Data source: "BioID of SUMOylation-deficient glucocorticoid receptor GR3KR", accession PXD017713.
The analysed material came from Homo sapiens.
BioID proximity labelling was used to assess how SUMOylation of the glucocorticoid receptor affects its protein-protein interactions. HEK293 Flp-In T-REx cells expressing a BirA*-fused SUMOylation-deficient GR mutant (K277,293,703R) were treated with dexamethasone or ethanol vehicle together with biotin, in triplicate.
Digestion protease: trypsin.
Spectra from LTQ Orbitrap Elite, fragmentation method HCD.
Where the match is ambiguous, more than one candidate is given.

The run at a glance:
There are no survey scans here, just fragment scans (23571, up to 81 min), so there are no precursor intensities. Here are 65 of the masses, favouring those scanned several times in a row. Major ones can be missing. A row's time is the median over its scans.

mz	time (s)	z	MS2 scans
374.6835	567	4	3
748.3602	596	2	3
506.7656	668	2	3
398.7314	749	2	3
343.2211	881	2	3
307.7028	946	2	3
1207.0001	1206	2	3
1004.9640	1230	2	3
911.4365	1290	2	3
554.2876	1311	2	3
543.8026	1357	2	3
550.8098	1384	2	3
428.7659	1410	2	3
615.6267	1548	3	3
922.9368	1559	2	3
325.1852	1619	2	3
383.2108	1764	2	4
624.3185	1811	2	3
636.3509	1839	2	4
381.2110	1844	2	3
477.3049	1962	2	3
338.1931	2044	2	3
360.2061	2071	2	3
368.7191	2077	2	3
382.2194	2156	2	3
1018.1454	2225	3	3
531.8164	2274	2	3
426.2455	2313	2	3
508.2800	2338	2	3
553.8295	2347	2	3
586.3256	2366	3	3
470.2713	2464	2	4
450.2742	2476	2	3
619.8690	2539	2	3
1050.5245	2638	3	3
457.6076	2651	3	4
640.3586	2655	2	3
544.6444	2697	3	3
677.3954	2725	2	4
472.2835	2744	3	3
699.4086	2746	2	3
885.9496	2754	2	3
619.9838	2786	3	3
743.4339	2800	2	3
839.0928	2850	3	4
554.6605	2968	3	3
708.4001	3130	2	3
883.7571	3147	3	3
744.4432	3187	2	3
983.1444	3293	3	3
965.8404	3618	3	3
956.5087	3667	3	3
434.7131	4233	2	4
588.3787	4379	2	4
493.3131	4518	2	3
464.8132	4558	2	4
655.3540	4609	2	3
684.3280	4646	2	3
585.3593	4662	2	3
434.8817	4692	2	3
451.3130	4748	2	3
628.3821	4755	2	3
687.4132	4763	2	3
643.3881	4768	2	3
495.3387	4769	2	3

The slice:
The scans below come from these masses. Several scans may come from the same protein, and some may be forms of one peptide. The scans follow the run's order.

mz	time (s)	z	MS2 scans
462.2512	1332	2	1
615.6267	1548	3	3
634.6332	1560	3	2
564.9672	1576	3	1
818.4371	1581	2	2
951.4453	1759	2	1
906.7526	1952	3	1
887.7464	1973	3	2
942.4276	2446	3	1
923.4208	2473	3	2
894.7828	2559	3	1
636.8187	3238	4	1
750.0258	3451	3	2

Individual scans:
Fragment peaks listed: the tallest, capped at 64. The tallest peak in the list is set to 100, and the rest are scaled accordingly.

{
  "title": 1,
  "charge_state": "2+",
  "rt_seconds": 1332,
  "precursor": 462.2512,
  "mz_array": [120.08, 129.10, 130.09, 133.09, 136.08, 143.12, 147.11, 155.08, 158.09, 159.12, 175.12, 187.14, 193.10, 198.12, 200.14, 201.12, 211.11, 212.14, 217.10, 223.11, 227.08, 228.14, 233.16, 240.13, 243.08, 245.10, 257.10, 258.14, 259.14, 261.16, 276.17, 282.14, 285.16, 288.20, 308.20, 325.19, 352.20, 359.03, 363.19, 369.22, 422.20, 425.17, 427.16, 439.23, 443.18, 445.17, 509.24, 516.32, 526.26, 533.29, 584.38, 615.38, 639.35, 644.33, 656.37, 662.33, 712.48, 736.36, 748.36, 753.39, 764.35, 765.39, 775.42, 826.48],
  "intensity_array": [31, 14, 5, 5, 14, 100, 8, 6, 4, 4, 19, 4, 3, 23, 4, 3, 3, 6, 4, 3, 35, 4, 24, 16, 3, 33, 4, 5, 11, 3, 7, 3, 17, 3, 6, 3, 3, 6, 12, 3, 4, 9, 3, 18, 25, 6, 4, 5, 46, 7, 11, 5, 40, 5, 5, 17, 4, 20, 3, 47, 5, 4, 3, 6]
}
What it could be: {"[+57.0215]-LNISYTR": "fairly high"}
Explained peaks: 136.08 is immonium Y, 143.12 is a1+, 158.09 is y1-NH3+, 175.12 is y1+, 200.14 is int NI-CO, 201.12 is int IS, 228.14 is int NI, 259.14 is y2-NH3+, 276.17 is y2+, 285.16 is b2+, 422.20 is y3-NH3+, 439.23 is y3+, 509.24 is y4-NH3+, 526.26 is y4+, 639.35 is y5+, 736.36 is y6-NH3+, 753.39 is y6+

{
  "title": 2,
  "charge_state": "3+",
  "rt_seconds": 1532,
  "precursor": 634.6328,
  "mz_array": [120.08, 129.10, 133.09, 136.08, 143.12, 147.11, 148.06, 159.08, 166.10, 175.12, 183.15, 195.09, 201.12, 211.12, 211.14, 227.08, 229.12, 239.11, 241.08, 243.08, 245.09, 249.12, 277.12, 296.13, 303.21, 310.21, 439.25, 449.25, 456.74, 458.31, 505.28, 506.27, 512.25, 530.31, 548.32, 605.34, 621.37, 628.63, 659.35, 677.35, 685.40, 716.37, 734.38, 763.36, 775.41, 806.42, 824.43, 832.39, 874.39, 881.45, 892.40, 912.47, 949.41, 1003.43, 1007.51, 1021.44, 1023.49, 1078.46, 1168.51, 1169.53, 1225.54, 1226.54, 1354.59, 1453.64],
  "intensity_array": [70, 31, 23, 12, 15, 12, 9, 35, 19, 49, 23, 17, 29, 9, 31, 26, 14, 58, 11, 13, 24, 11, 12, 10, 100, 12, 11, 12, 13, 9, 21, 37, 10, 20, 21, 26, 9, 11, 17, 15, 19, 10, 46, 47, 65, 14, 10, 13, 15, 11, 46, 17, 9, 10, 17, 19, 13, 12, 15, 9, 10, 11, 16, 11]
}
What it could be: {"HTPLVE[+57.0215]FEEEESDKR": "medium"}
Explained peaks: 120.08 is immonium F, 175.12 is y1+, 183.15 is int PL-CO, 211.12 is a2+, 211.14 is int PL, 239.11 is b2+, 249.12 is int FE-CO, 277.12 is int FE, 303.21 is y2+, 310.21 is int PLV, 449.25 is b4+, 505.28 is y4+, 530.31 is b5-H2O+, 548.32 is b5+, 628.63 is parent-H2O+++, 716.37 is b6-H2O+, 734.38 is b6+, 763.36 is y6+, 832.39 is y13++, 874.39 is y7-H2O+, 881.45 is b7+, 892.40 is y7+, 1003.43 is y8-H2O+, 1021.44 is y8+, 1168.51 is y9+, 1354.59 is y10+, 1453.64 is y11+

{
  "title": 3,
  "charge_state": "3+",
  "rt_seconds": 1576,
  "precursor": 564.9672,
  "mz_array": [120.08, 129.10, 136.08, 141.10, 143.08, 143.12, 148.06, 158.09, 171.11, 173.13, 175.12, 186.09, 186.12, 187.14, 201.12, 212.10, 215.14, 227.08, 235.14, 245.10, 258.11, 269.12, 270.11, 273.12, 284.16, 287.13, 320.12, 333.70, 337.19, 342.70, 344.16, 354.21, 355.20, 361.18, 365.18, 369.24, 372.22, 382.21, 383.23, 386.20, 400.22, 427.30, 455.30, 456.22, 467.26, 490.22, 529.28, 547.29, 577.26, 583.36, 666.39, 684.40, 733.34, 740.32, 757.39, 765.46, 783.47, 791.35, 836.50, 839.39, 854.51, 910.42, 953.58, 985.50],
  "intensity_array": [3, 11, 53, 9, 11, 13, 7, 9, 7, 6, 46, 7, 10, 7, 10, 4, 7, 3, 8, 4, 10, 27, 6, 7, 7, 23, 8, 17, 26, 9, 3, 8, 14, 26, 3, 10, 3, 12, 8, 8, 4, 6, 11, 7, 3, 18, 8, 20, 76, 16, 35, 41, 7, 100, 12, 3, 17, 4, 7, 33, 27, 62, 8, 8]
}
What it could be: {"[+57.0215]-KLGVQTVAVYSEADR": "medium"}
Explained peaks: 136.08 is immonium Y, 141.10 is b2-H2O++, 143.12 is int LG-CO, 158.09 is y1-NH3+, 171.11 is int LG, 173.13 is int TV-CO, 175.12 is y1+, 186.12 is b1+, 201.12 is int TV, 273.12 is y2-NH3+, 333.70 is b6-H2O++, 342.70 is b6++, 344.16 is y3-NH3+, 361.18 is y3+, 383.23 is b7-H2O++, 386.20 is int GVQT, 400.22 is int QTVA, 427.30 is a4+, 455.30 is b4+, 490.22 is y4+, 577.26 is y5+, 583.36 is b5+, 666.39 is b6-H2O+, 684.40 is b6+, 740.32 is y6+, 765.46 is b7-H2O+, 783.47 is b7+, 836.50 is b8-H2O+, 839.39 is y7+, 854.51 is b8+, 910.42 is y8+, 953.58 is b9+

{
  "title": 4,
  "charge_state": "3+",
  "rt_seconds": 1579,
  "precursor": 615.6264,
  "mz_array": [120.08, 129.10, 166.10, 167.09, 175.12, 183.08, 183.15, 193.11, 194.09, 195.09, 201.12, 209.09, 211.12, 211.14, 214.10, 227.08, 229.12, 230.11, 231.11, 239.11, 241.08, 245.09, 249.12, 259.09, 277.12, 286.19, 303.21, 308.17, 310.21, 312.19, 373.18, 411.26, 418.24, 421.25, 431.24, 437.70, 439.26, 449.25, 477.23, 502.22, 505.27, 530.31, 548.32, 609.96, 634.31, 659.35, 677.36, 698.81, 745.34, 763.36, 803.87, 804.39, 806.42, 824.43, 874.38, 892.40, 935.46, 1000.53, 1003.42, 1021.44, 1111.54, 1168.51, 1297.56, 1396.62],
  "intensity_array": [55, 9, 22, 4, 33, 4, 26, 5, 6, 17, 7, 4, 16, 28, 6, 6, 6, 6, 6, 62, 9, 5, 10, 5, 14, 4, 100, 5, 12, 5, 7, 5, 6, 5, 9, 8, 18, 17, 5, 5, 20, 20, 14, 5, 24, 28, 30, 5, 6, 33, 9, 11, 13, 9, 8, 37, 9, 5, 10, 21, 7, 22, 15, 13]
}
What it could be: {"HTPLVEFEEEESDKR": "high"}
Explained peaks: 120.08 is immonium F, 175.12 is y1+, 183.15 is int PL-CO, 201.12 is int VE-CO, 211.12 is a2+, 211.14 is int PL, 229.12 is int VE, 239.11 is b2+, 241.08 is int EE-H2O, 249.12 is int EF-CO, 259.09 is int EE, 277.12 is int EF, 286.19 is y2-NH3+, 303.21 is y2+, 308.17 is a3+, 310.21 is int PLV, 312.19 is int TPL, 373.18 is y6-H2O++, 411.26 is int TPLV, 418.24 is y3+, 431.24 is b4-H2O+, 437.70 is y7-H2O++, 439.26 is int PLVE, 449.25 is b4+, 502.22 is y8-H2O++, 505.27 is y4+, 530.31 is b5-H2O+, 548.32 is b5+, 634.31 is y5+, 659.35 is b6-H2O+, 677.36 is b6+, 698.81 is y11++, 745.34 is y6-H2O+, 763.36 is y6+, 803.87 is y13++, 806.42 is b7-H2O+, 824.43 is b7+, 874.38 is y7-H2O+, 892.40 is y7+, 935.46 is b8-H2O+, 1003.42 is y8-H2O+, 1021.44 is y8+, 1168.51 is y9+, 1297.56 is y10+, 1396.62 is y11+

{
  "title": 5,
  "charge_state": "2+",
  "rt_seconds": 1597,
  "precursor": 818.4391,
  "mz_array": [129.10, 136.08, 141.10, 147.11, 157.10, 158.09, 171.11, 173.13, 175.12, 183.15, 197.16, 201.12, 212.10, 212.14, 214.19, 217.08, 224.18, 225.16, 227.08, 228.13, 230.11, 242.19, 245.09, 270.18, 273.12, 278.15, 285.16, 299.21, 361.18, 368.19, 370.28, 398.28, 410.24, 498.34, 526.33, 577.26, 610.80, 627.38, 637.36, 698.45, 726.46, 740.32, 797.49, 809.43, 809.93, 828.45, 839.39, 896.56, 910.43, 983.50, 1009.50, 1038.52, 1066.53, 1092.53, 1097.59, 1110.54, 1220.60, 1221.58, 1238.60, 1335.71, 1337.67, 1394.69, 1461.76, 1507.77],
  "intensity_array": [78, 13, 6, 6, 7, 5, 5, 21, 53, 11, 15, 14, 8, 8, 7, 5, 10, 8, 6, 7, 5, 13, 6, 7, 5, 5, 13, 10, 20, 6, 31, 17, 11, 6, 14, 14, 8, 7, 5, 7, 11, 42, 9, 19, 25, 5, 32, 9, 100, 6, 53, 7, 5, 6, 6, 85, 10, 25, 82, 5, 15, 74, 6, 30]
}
What it could be: {"KLGVQTVAVYSEADR": "high"}
Explained peaks: 129.10 is int GV-CO, 136.08 is immonium Y, 157.10 is int GV, 158.09 is y1-NH3+, 171.11 is int LG, 173.13 is int TV-CO, 175.12 is y1+, 201.12 is int TV, 212.10 is int QT-H2O, 214.19 is a2+, 217.08 is int SE, 224.18 is b2-H2O+, 225.16 is b2-NH3+, 228.13 is int VQ, 230.11 is int QT, 242.19 is b2+, 270.18 is int LGV, 273.12 is y2-NH3+, 285.16 is int GVQ, 299.21 is b3+, 361.18 is y3+, 370.28 is a4+, 398.28 is b4+, 498.34 is a5+, 526.33 is b5+, 577.26 is y5+, 610.80 is y11-H2O++, 627.38 is b6+, 698.45 is a7+, 726.46 is b7+, 740.32 is y6+, 797.49 is b8+, 809.43 is parent-H2O++, 809.93 is parent-NH3++, 839.39 is y7+, 896.56 is b9+, 910.43 is y8+, 1009.50 is y9+, 1092.53 is y10-H2O+, 1110.54 is y10+, 1221.58 is y11-NH3+, 1238.60 is y11+, 1337.67 is y12+, 1394.69 is y13+, 1461.76 is b14+, 1507.77 is y14+

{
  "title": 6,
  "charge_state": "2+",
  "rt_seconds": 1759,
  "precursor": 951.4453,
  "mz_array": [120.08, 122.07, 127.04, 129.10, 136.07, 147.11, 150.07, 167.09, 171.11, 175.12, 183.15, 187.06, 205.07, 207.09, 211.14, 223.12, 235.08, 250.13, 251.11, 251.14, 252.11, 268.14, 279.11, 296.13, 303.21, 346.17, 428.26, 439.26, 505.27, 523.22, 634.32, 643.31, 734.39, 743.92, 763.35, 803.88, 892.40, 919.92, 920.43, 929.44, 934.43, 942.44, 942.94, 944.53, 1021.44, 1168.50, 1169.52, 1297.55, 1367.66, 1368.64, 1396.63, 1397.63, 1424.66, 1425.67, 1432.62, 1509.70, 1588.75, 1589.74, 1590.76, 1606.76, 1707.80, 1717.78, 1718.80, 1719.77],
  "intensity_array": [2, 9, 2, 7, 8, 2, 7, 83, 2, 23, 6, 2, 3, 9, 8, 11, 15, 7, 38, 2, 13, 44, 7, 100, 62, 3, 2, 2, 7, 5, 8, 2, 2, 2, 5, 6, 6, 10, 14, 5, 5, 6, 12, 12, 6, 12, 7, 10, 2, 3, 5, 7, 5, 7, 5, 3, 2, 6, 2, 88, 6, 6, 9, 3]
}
Compared with scan 4, this peptide measures about 57.02 Da heavier. Recurring here: that scan's y5+, y6+, y7+, y8+, y9+, y10+, y11+ and y13++. Moved by the same mass: that scan's b2+ to 296.13, b6+ to 734.39.
What it could be: {"H[+57.0215]TPLVEFEEEESDKR": "medium", "[+57.0215]-HTPLVEFEEEESDKR": "very low"}
The peaks do not settle the modification site.
Explained peaks under the best match: 120.08 is immonium F, 167.09 is a1+, 175.12 is y1+, 183.15 is int PL-CO, 211.14 is int PL, 268.14 is a2+, 296.13 is b2+, 303.21 is y2+, 439.26 is int PLVE, 505.27 is y4+, 634.32 is y5+, 734.39 is b6+, 763.35 is y6+, 803.88 is y13++, 892.40 is y7+, 942.44 is parent-H2O++, 942.94 is parent-NH3++, 1021.44 is y8+, 1168.50 is y9+, 1297.55 is y10+, 1396.63 is y11+, 1397.63 is b11+, 1509.70 is y12+, 1588.75 is y13-H2O+, 1589.74 is y13-NH3+, 1606.76 is y13+, 1707.80 is y14+

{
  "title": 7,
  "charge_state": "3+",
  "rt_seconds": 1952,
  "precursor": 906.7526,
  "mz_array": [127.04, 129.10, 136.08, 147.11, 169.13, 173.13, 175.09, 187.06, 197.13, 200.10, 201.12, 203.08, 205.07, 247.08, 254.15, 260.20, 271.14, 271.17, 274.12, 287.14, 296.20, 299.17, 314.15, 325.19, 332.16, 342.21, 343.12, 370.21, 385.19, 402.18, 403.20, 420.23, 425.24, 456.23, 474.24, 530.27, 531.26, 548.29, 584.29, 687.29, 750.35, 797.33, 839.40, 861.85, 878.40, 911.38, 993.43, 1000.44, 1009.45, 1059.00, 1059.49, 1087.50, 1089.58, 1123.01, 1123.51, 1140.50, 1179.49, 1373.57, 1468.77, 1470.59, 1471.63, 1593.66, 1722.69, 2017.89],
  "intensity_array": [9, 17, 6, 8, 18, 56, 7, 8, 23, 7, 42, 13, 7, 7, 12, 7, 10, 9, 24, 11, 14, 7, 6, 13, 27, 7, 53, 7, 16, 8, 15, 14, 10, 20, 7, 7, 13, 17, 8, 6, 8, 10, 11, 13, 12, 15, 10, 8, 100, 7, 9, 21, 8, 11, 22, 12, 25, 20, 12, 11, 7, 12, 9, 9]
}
What it could be: {"SIMAAAGVPVVEGYH[+57.0215]GEDQSDQC[+57.0215]LK": "medium"}
Explained peaks: 129.10 is y1-H2O+, 136.08 is immonium Y, 147.11 is y1+, 169.13 is int VP-CO, 173.13 is a2+, 175.09 is int MA-CO, 197.13 is int VP, 200.10 is int AAG, 201.12 is b2+, 203.08 is int MA, 254.15 is int GVP, 260.20 is y2+, 271.14 is int AAAG, 274.12 is int C[+57.0215]L, 296.20 is int VPV, 299.17 is int AAGV, 314.15 is b3-H2O+, 325.19 is int AGVP, 332.16 is b3+, 385.19 is b4-H2O+, 403.20 is b4+, 420.23 is y3+, 425.24 is int PVVE, 456.23 is b5-H2O+, 474.24 is b5+, 530.27 is y4-H2O+, 531.26 is y4-NH3+, 548.29 is y4+, 584.29 is b7-H2O+, 687.29 is y11++, 750.35 is y6+, 797.33 is y13++, 861.85 is y14++, 878.40 is y7+, 911.38 is y15++, 993.43 is y8+, 1000.44 is y17-H2O++, 1009.45 is y17++, 1087.50 is y19++, 1123.01 is y20++, 1123.51 is y20++ iso1, 1179.49 is y10+, 1373.57 is y11+, 1593.66 is y13+, 1722.69 is y14+, 2017.89 is y17+

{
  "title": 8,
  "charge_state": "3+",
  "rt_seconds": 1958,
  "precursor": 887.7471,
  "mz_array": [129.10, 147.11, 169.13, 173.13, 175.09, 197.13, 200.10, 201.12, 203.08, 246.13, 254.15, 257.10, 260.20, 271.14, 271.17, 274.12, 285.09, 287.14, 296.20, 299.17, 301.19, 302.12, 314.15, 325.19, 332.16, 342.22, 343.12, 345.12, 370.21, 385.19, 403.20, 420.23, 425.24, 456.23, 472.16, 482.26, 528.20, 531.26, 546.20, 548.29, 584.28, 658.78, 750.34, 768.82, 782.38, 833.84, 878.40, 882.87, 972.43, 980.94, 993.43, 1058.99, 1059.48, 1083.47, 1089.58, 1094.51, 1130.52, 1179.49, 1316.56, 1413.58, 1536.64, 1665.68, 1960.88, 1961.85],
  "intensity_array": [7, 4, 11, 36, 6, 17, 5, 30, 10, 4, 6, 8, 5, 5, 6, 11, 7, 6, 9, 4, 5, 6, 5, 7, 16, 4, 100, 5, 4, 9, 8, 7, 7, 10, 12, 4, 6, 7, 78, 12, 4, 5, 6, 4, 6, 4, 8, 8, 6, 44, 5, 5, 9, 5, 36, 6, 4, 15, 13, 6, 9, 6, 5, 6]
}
What it could be: {"SIMAAAGVPVVEGYHGEDQSDQC[+57.0215]LK": "high"}
Explained peaks: 129.10 is y1-H2O+, 147.11 is y1+, 169.13 is int VP-CO, 173.13 is a2+, 175.09 is int MA-CO, 197.13 is int VP, 200.10 is int AAG, 201.12 is b2+, 203.08 is int MA, 246.13 is int C[+57.0215]L-CO, 254.15 is int GVP, 260.20 is y2+, 274.12 is int C[+57.0215]L, 296.20 is int VPV, 299.17 is int AAGV, 314.15 is b3-H2O+, 325.19 is int AGVP, 332.16 is b3+, 385.19 is b4-H2O+, 403.20 is b4+, 420.23 is y3+, 425.24 is int PVVE, 456.23 is b5-H2O+, 482.26 is int PVVEG, 531.26 is y4-NH3+, 548.29 is y4+, 584.28 is b7-H2O+, 658.78 is y11++, 750.34 is y6+, 768.82 is y13++, 878.40 is y7+, 882.87 is y15++, 972.43 is y17-NH3++, 980.94 is y17++, 993.43 is y8+, 1058.99 is y19++, 1059.48 is y19++ iso1, 1094.51 is y20++, 1179.49 is y10+, 1316.56 is y11+, 1536.64 is y13+, 1665.68 is y14+, 1960.88 is y17+

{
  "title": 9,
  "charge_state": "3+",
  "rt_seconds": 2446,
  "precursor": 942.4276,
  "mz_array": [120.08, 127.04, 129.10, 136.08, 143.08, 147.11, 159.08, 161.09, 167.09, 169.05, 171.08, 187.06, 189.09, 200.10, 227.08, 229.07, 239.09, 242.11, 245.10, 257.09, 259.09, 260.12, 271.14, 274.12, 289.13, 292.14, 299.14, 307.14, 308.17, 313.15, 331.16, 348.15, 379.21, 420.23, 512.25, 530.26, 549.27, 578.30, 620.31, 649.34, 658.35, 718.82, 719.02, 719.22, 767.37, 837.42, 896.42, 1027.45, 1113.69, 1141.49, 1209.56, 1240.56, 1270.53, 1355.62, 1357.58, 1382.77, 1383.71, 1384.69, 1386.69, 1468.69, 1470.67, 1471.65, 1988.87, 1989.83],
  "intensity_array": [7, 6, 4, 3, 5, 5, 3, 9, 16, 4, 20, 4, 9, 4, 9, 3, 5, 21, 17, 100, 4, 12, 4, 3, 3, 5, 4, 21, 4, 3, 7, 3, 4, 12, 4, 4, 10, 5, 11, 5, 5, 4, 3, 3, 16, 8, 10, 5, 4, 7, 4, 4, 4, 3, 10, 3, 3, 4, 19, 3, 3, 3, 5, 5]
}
What it could be: {"TSAAQAIH[+57.0215]PGC[+57.0215]GFLSENMEFAELC[+57.0215]K": "medium"}
Explained peaks: 120.08 is immonium F, 129.10 is y1-H2O+, 143.08 is int AA, 147.11 is y1+, 159.08 is int SA, 161.09 is a2+, 171.08 is b2-H2O+, 189.09 is b2+, 200.10 is int AQ, 242.11 is b3-H2O+, 260.12 is b3+, 271.14 is int AAQ, 274.12 is int LC[+57.0215], 289.13 is y2-H2O+, 292.14 is int H[+57.0215]P, 307.14 is y2+, 313.15 is b4-H2O+, 331.16 is b4+, 348.15 is int EFA, 379.21 is int AIH[+57.0215], 420.23 is y3+, 512.25 is b6-H2O+, 530.26 is b6+, 549.27 is y4+, 620.31 is y5+, 767.37 is y6+, 837.42 is b8+, 896.42 is y7+, 1027.45 is y8+, 1141.49 is y9+, 1270.53 is y10+, 1355.62 is b13+, 1357.58 is y11+, 1468.69 is b14+, 1470.67 is y12+, 1988.87 is y17+

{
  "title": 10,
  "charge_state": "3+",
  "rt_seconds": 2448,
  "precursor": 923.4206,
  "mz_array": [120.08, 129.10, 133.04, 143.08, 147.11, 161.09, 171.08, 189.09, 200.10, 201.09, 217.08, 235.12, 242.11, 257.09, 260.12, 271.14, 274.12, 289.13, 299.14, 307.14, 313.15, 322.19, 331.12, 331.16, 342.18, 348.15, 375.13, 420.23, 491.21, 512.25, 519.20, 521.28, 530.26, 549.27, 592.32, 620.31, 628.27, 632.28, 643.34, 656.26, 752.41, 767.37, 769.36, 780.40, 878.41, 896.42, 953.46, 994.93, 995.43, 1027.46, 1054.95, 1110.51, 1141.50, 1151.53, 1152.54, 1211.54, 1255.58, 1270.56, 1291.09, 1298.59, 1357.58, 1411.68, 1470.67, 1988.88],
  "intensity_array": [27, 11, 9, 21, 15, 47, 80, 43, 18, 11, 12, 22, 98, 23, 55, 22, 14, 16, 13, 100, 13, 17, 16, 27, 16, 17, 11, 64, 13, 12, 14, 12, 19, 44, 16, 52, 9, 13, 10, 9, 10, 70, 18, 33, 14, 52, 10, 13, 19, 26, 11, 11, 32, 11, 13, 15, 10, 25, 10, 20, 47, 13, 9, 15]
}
What it could be: {"TSAAQAIHPGC[+57.0215]GFLSENMEFAELC[+57.0215]K": "high"}
Explained peaks: 120.08 is immonium F, 129.10 is y1-H2O+, 133.04 is immonium C(cam), 143.08 is int AA, 147.11 is y1+, 161.09 is a2+, 171.08 is b2-H2O+, 189.09 is b2+, 200.10 is int AQ, 201.09 is int AE, 217.08 is int SE, 235.12 is int HP, 242.11 is b3-H2O+, 260.12 is b3+, 271.14 is int AAQ, 274.12 is int LC[+57.0215], 289.13 is y2-H2O+, 307.14 is y2+, 313.15 is b4-H2O+, 322.19 is int AIH, 331.12 is int SEN, 331.16 is b4+, 342.18 is int AAQA, 348.15 is int EFA, 375.13 is int ENM, 420.23 is y3+, 512.25 is b6-H2O+, 519.20 is int PGC[+57.0215]GF, 530.26 is b6+, 549.27 is y4+, 620.31 is y5+, 632.28 is int PGC[+57.0215]GFL, 643.34 is b7+, 752.41 is a8+, 767.37 is y6+, 780.40 is b8+, 878.41 is y7-H2O+, 896.42 is y7+, 994.93 is y17++, 995.43 is y17++ iso1, 1027.46 is y8+, 1054.95 is y18-NH3++, 1141.50 is y9+, 1151.53 is b12+, 1152.54 is b12+ iso1, 1298.59 is b13+, 1357.58 is y11+, 1411.68 is b14+, 1470.67 is y12+

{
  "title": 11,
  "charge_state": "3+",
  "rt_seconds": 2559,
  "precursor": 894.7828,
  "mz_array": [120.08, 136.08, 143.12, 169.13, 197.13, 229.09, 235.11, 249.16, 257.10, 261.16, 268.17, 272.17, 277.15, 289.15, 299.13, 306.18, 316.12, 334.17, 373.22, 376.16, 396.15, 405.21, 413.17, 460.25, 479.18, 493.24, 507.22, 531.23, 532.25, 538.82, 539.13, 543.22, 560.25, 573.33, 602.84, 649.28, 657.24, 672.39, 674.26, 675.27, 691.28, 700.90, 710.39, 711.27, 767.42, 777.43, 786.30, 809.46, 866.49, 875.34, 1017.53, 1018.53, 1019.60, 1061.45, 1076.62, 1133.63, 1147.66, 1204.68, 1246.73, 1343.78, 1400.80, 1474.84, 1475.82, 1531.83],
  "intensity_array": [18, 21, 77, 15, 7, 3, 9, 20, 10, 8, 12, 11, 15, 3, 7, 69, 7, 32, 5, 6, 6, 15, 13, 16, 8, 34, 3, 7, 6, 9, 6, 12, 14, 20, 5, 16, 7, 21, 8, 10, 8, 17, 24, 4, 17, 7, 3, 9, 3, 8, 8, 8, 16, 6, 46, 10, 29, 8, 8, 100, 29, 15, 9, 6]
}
What it could be: {"[+57.0215]-IYAEDPSNNFMPVAGPLVHLSTPR": "medium"}
Explained peaks: 120.08 is immonium F, 136.08 is immonium Y, 143.12 is a1+, 169.13 is int PV-CO, 197.13 is int PV, 229.09 is int NN, 235.11 is int YA, 268.17 is int PVA, 272.17 is y2+, 299.13 is int PSN, 306.18 is a2+, 316.12 is int AED, 334.17 is b2+, 373.22 is y3+, 376.16 is int NNF, 405.21 is b3+, 413.17 is int PSNN, 460.25 is y4+, 479.18 is int YAED, 538.82 is y10++, 560.25 is int PSNNF, 573.33 is y5+, 649.28 is b5+, 672.39 is y13++, 691.28 is int PSNNFM, 710.39 is y6+, 809.46 is y7+, 1017.53 is y19++, 1019.60 is y9+, 1061.45 is b9+, 1076.62 is y10+, 1147.66 is y11+, 1246.73 is y12+, 1343.78 is y13+

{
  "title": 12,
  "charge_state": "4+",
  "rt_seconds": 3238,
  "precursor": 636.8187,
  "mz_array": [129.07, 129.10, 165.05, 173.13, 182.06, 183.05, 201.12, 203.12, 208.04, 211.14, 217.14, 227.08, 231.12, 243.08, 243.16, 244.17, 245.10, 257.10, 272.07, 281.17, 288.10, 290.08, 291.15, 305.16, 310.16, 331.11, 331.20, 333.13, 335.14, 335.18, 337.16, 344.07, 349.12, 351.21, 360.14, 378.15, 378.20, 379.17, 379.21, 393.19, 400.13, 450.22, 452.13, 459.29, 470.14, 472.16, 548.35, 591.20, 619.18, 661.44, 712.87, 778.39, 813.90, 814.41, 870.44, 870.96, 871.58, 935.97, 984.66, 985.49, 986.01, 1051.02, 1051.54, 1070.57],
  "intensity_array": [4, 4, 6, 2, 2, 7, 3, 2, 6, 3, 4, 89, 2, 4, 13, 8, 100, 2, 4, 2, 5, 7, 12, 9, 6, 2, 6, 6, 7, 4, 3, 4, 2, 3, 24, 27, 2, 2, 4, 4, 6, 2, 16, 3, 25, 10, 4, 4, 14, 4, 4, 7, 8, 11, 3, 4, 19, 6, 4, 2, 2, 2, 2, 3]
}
What it could be: {"AGDSLMVMIAMK[+226.0776]MEHTIKSPK": "low"}
Explained peaks: 129.07 is b2+, 129.10 is y1-H2O+, 244.17 is y2+, 331.20 is y3+, 459.29 is y4+, 712.87 is y10++, 778.39 is y11++, 813.90 is y12++, 814.41 is y12++ iso1, 870.44 is y13++, 935.97 is y14++, 985.49 is y15++, 1051.02 is y16++, 1070.57 is y9+

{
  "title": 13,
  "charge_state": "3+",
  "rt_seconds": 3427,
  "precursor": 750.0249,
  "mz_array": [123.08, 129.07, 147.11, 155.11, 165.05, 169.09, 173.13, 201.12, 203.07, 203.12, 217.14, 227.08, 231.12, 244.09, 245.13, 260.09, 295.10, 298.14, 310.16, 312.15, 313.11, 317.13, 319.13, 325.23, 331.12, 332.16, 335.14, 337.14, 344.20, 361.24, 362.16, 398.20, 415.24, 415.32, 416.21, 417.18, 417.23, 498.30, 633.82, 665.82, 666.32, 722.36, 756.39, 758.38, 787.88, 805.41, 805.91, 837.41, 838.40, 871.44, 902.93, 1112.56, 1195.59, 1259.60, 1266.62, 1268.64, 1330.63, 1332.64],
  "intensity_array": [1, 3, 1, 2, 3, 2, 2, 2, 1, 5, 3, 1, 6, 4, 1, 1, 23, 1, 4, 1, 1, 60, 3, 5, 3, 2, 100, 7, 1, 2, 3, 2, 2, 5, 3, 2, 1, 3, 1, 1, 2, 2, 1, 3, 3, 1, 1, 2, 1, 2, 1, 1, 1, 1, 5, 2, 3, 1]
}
What it could be: {"AGDSLMVMIAM[+15.9949]K[+226.0776]MEHTIK": "low"}
Explained peaks: 129.07 is b2+, 147.11 is y1+, 244.09 is b3+, 313.11 is b4-H2O+, 331.12 is b4+, 361.24 is y3+, 498.30 is y4+, 633.82 is y9-CH4SO++, 665.82 is y9++, 722.36 is y10++, 758.38 is y6+, 787.88 is y11++, 805.41 is y12-CH4SO++, 805.91 is y12-CH4SO++ iso1, 837.41 is y12++, 902.93 is y13++, 1112.56 is y7+, 1195.59 is y8-CH4SO+, 1259.60 is y8+, 1266.62 is y9-CH4SO+, 1330.63 is y9+

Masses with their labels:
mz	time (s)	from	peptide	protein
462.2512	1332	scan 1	[+57.0215]-LNISYTR	MCCC1
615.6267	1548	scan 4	HTPLVEFEEEESDKR	MCCC1
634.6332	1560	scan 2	HTPLVE[+57.0215]FEEEESDKR (uncertain)	MCCC1, if the peptide is right
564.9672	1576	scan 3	[+57.0215]-KLGVQTVAVYSEADR (uncertain)	MCCC1, if the peptide is right
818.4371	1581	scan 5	KLGVQTVAVYSEADR	MCCC1
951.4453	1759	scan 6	H[+57.0215]TPLVEFEEEESDKR (site uncertain)	MCCC1
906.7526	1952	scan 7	SIMAAAGVPVVEGYH[+57.0215]GEDQSDQC[+57.0215]LK (uncertain)	MCCC1, if the peptide is right
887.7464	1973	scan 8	SIMAAAGVPVVEGYHGEDQSDQC[+57.0215]LK	MCCC1
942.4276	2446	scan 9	TSAAQAIH[+57.0215]PGC[+57.0215]GFLSENMEFAELC[+57.0215]K (uncertain)	MCCC1, if the peptide is right
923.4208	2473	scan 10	TSAAQAIHPGC[+57.0215]GFLSENMEFAELC[+57.0215]K	MCCC1
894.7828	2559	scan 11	[+57.0215]-IYAEDPSNNFMPVAGPLVHLSTPR (uncertain)	MCCC1, if the peptide is right
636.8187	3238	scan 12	AGDSLMVMIAMK[+226.0776]MEHTIKSPK (only a guess)	MCCC1, if the peptide is right
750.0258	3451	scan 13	AGDSLMVMIAM[+15.9949]K[+226.0776]MEHTIK (only a guess)	MCCC1, if the peptide is right

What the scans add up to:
- Scans 1, 4, 5, 6, 8 and 10: 5 peptides of Methylcrotonoyl-CoA carboxylase subunit alpha, mitochondrial (MCCC1, Q96RQ3). These scans cover residues 70-84, 119-143, 168-192, 545-551 and 708-722 of its 725 residues. Scans 2, 3, 7, 9, 11, 12 and 13 may belong here too.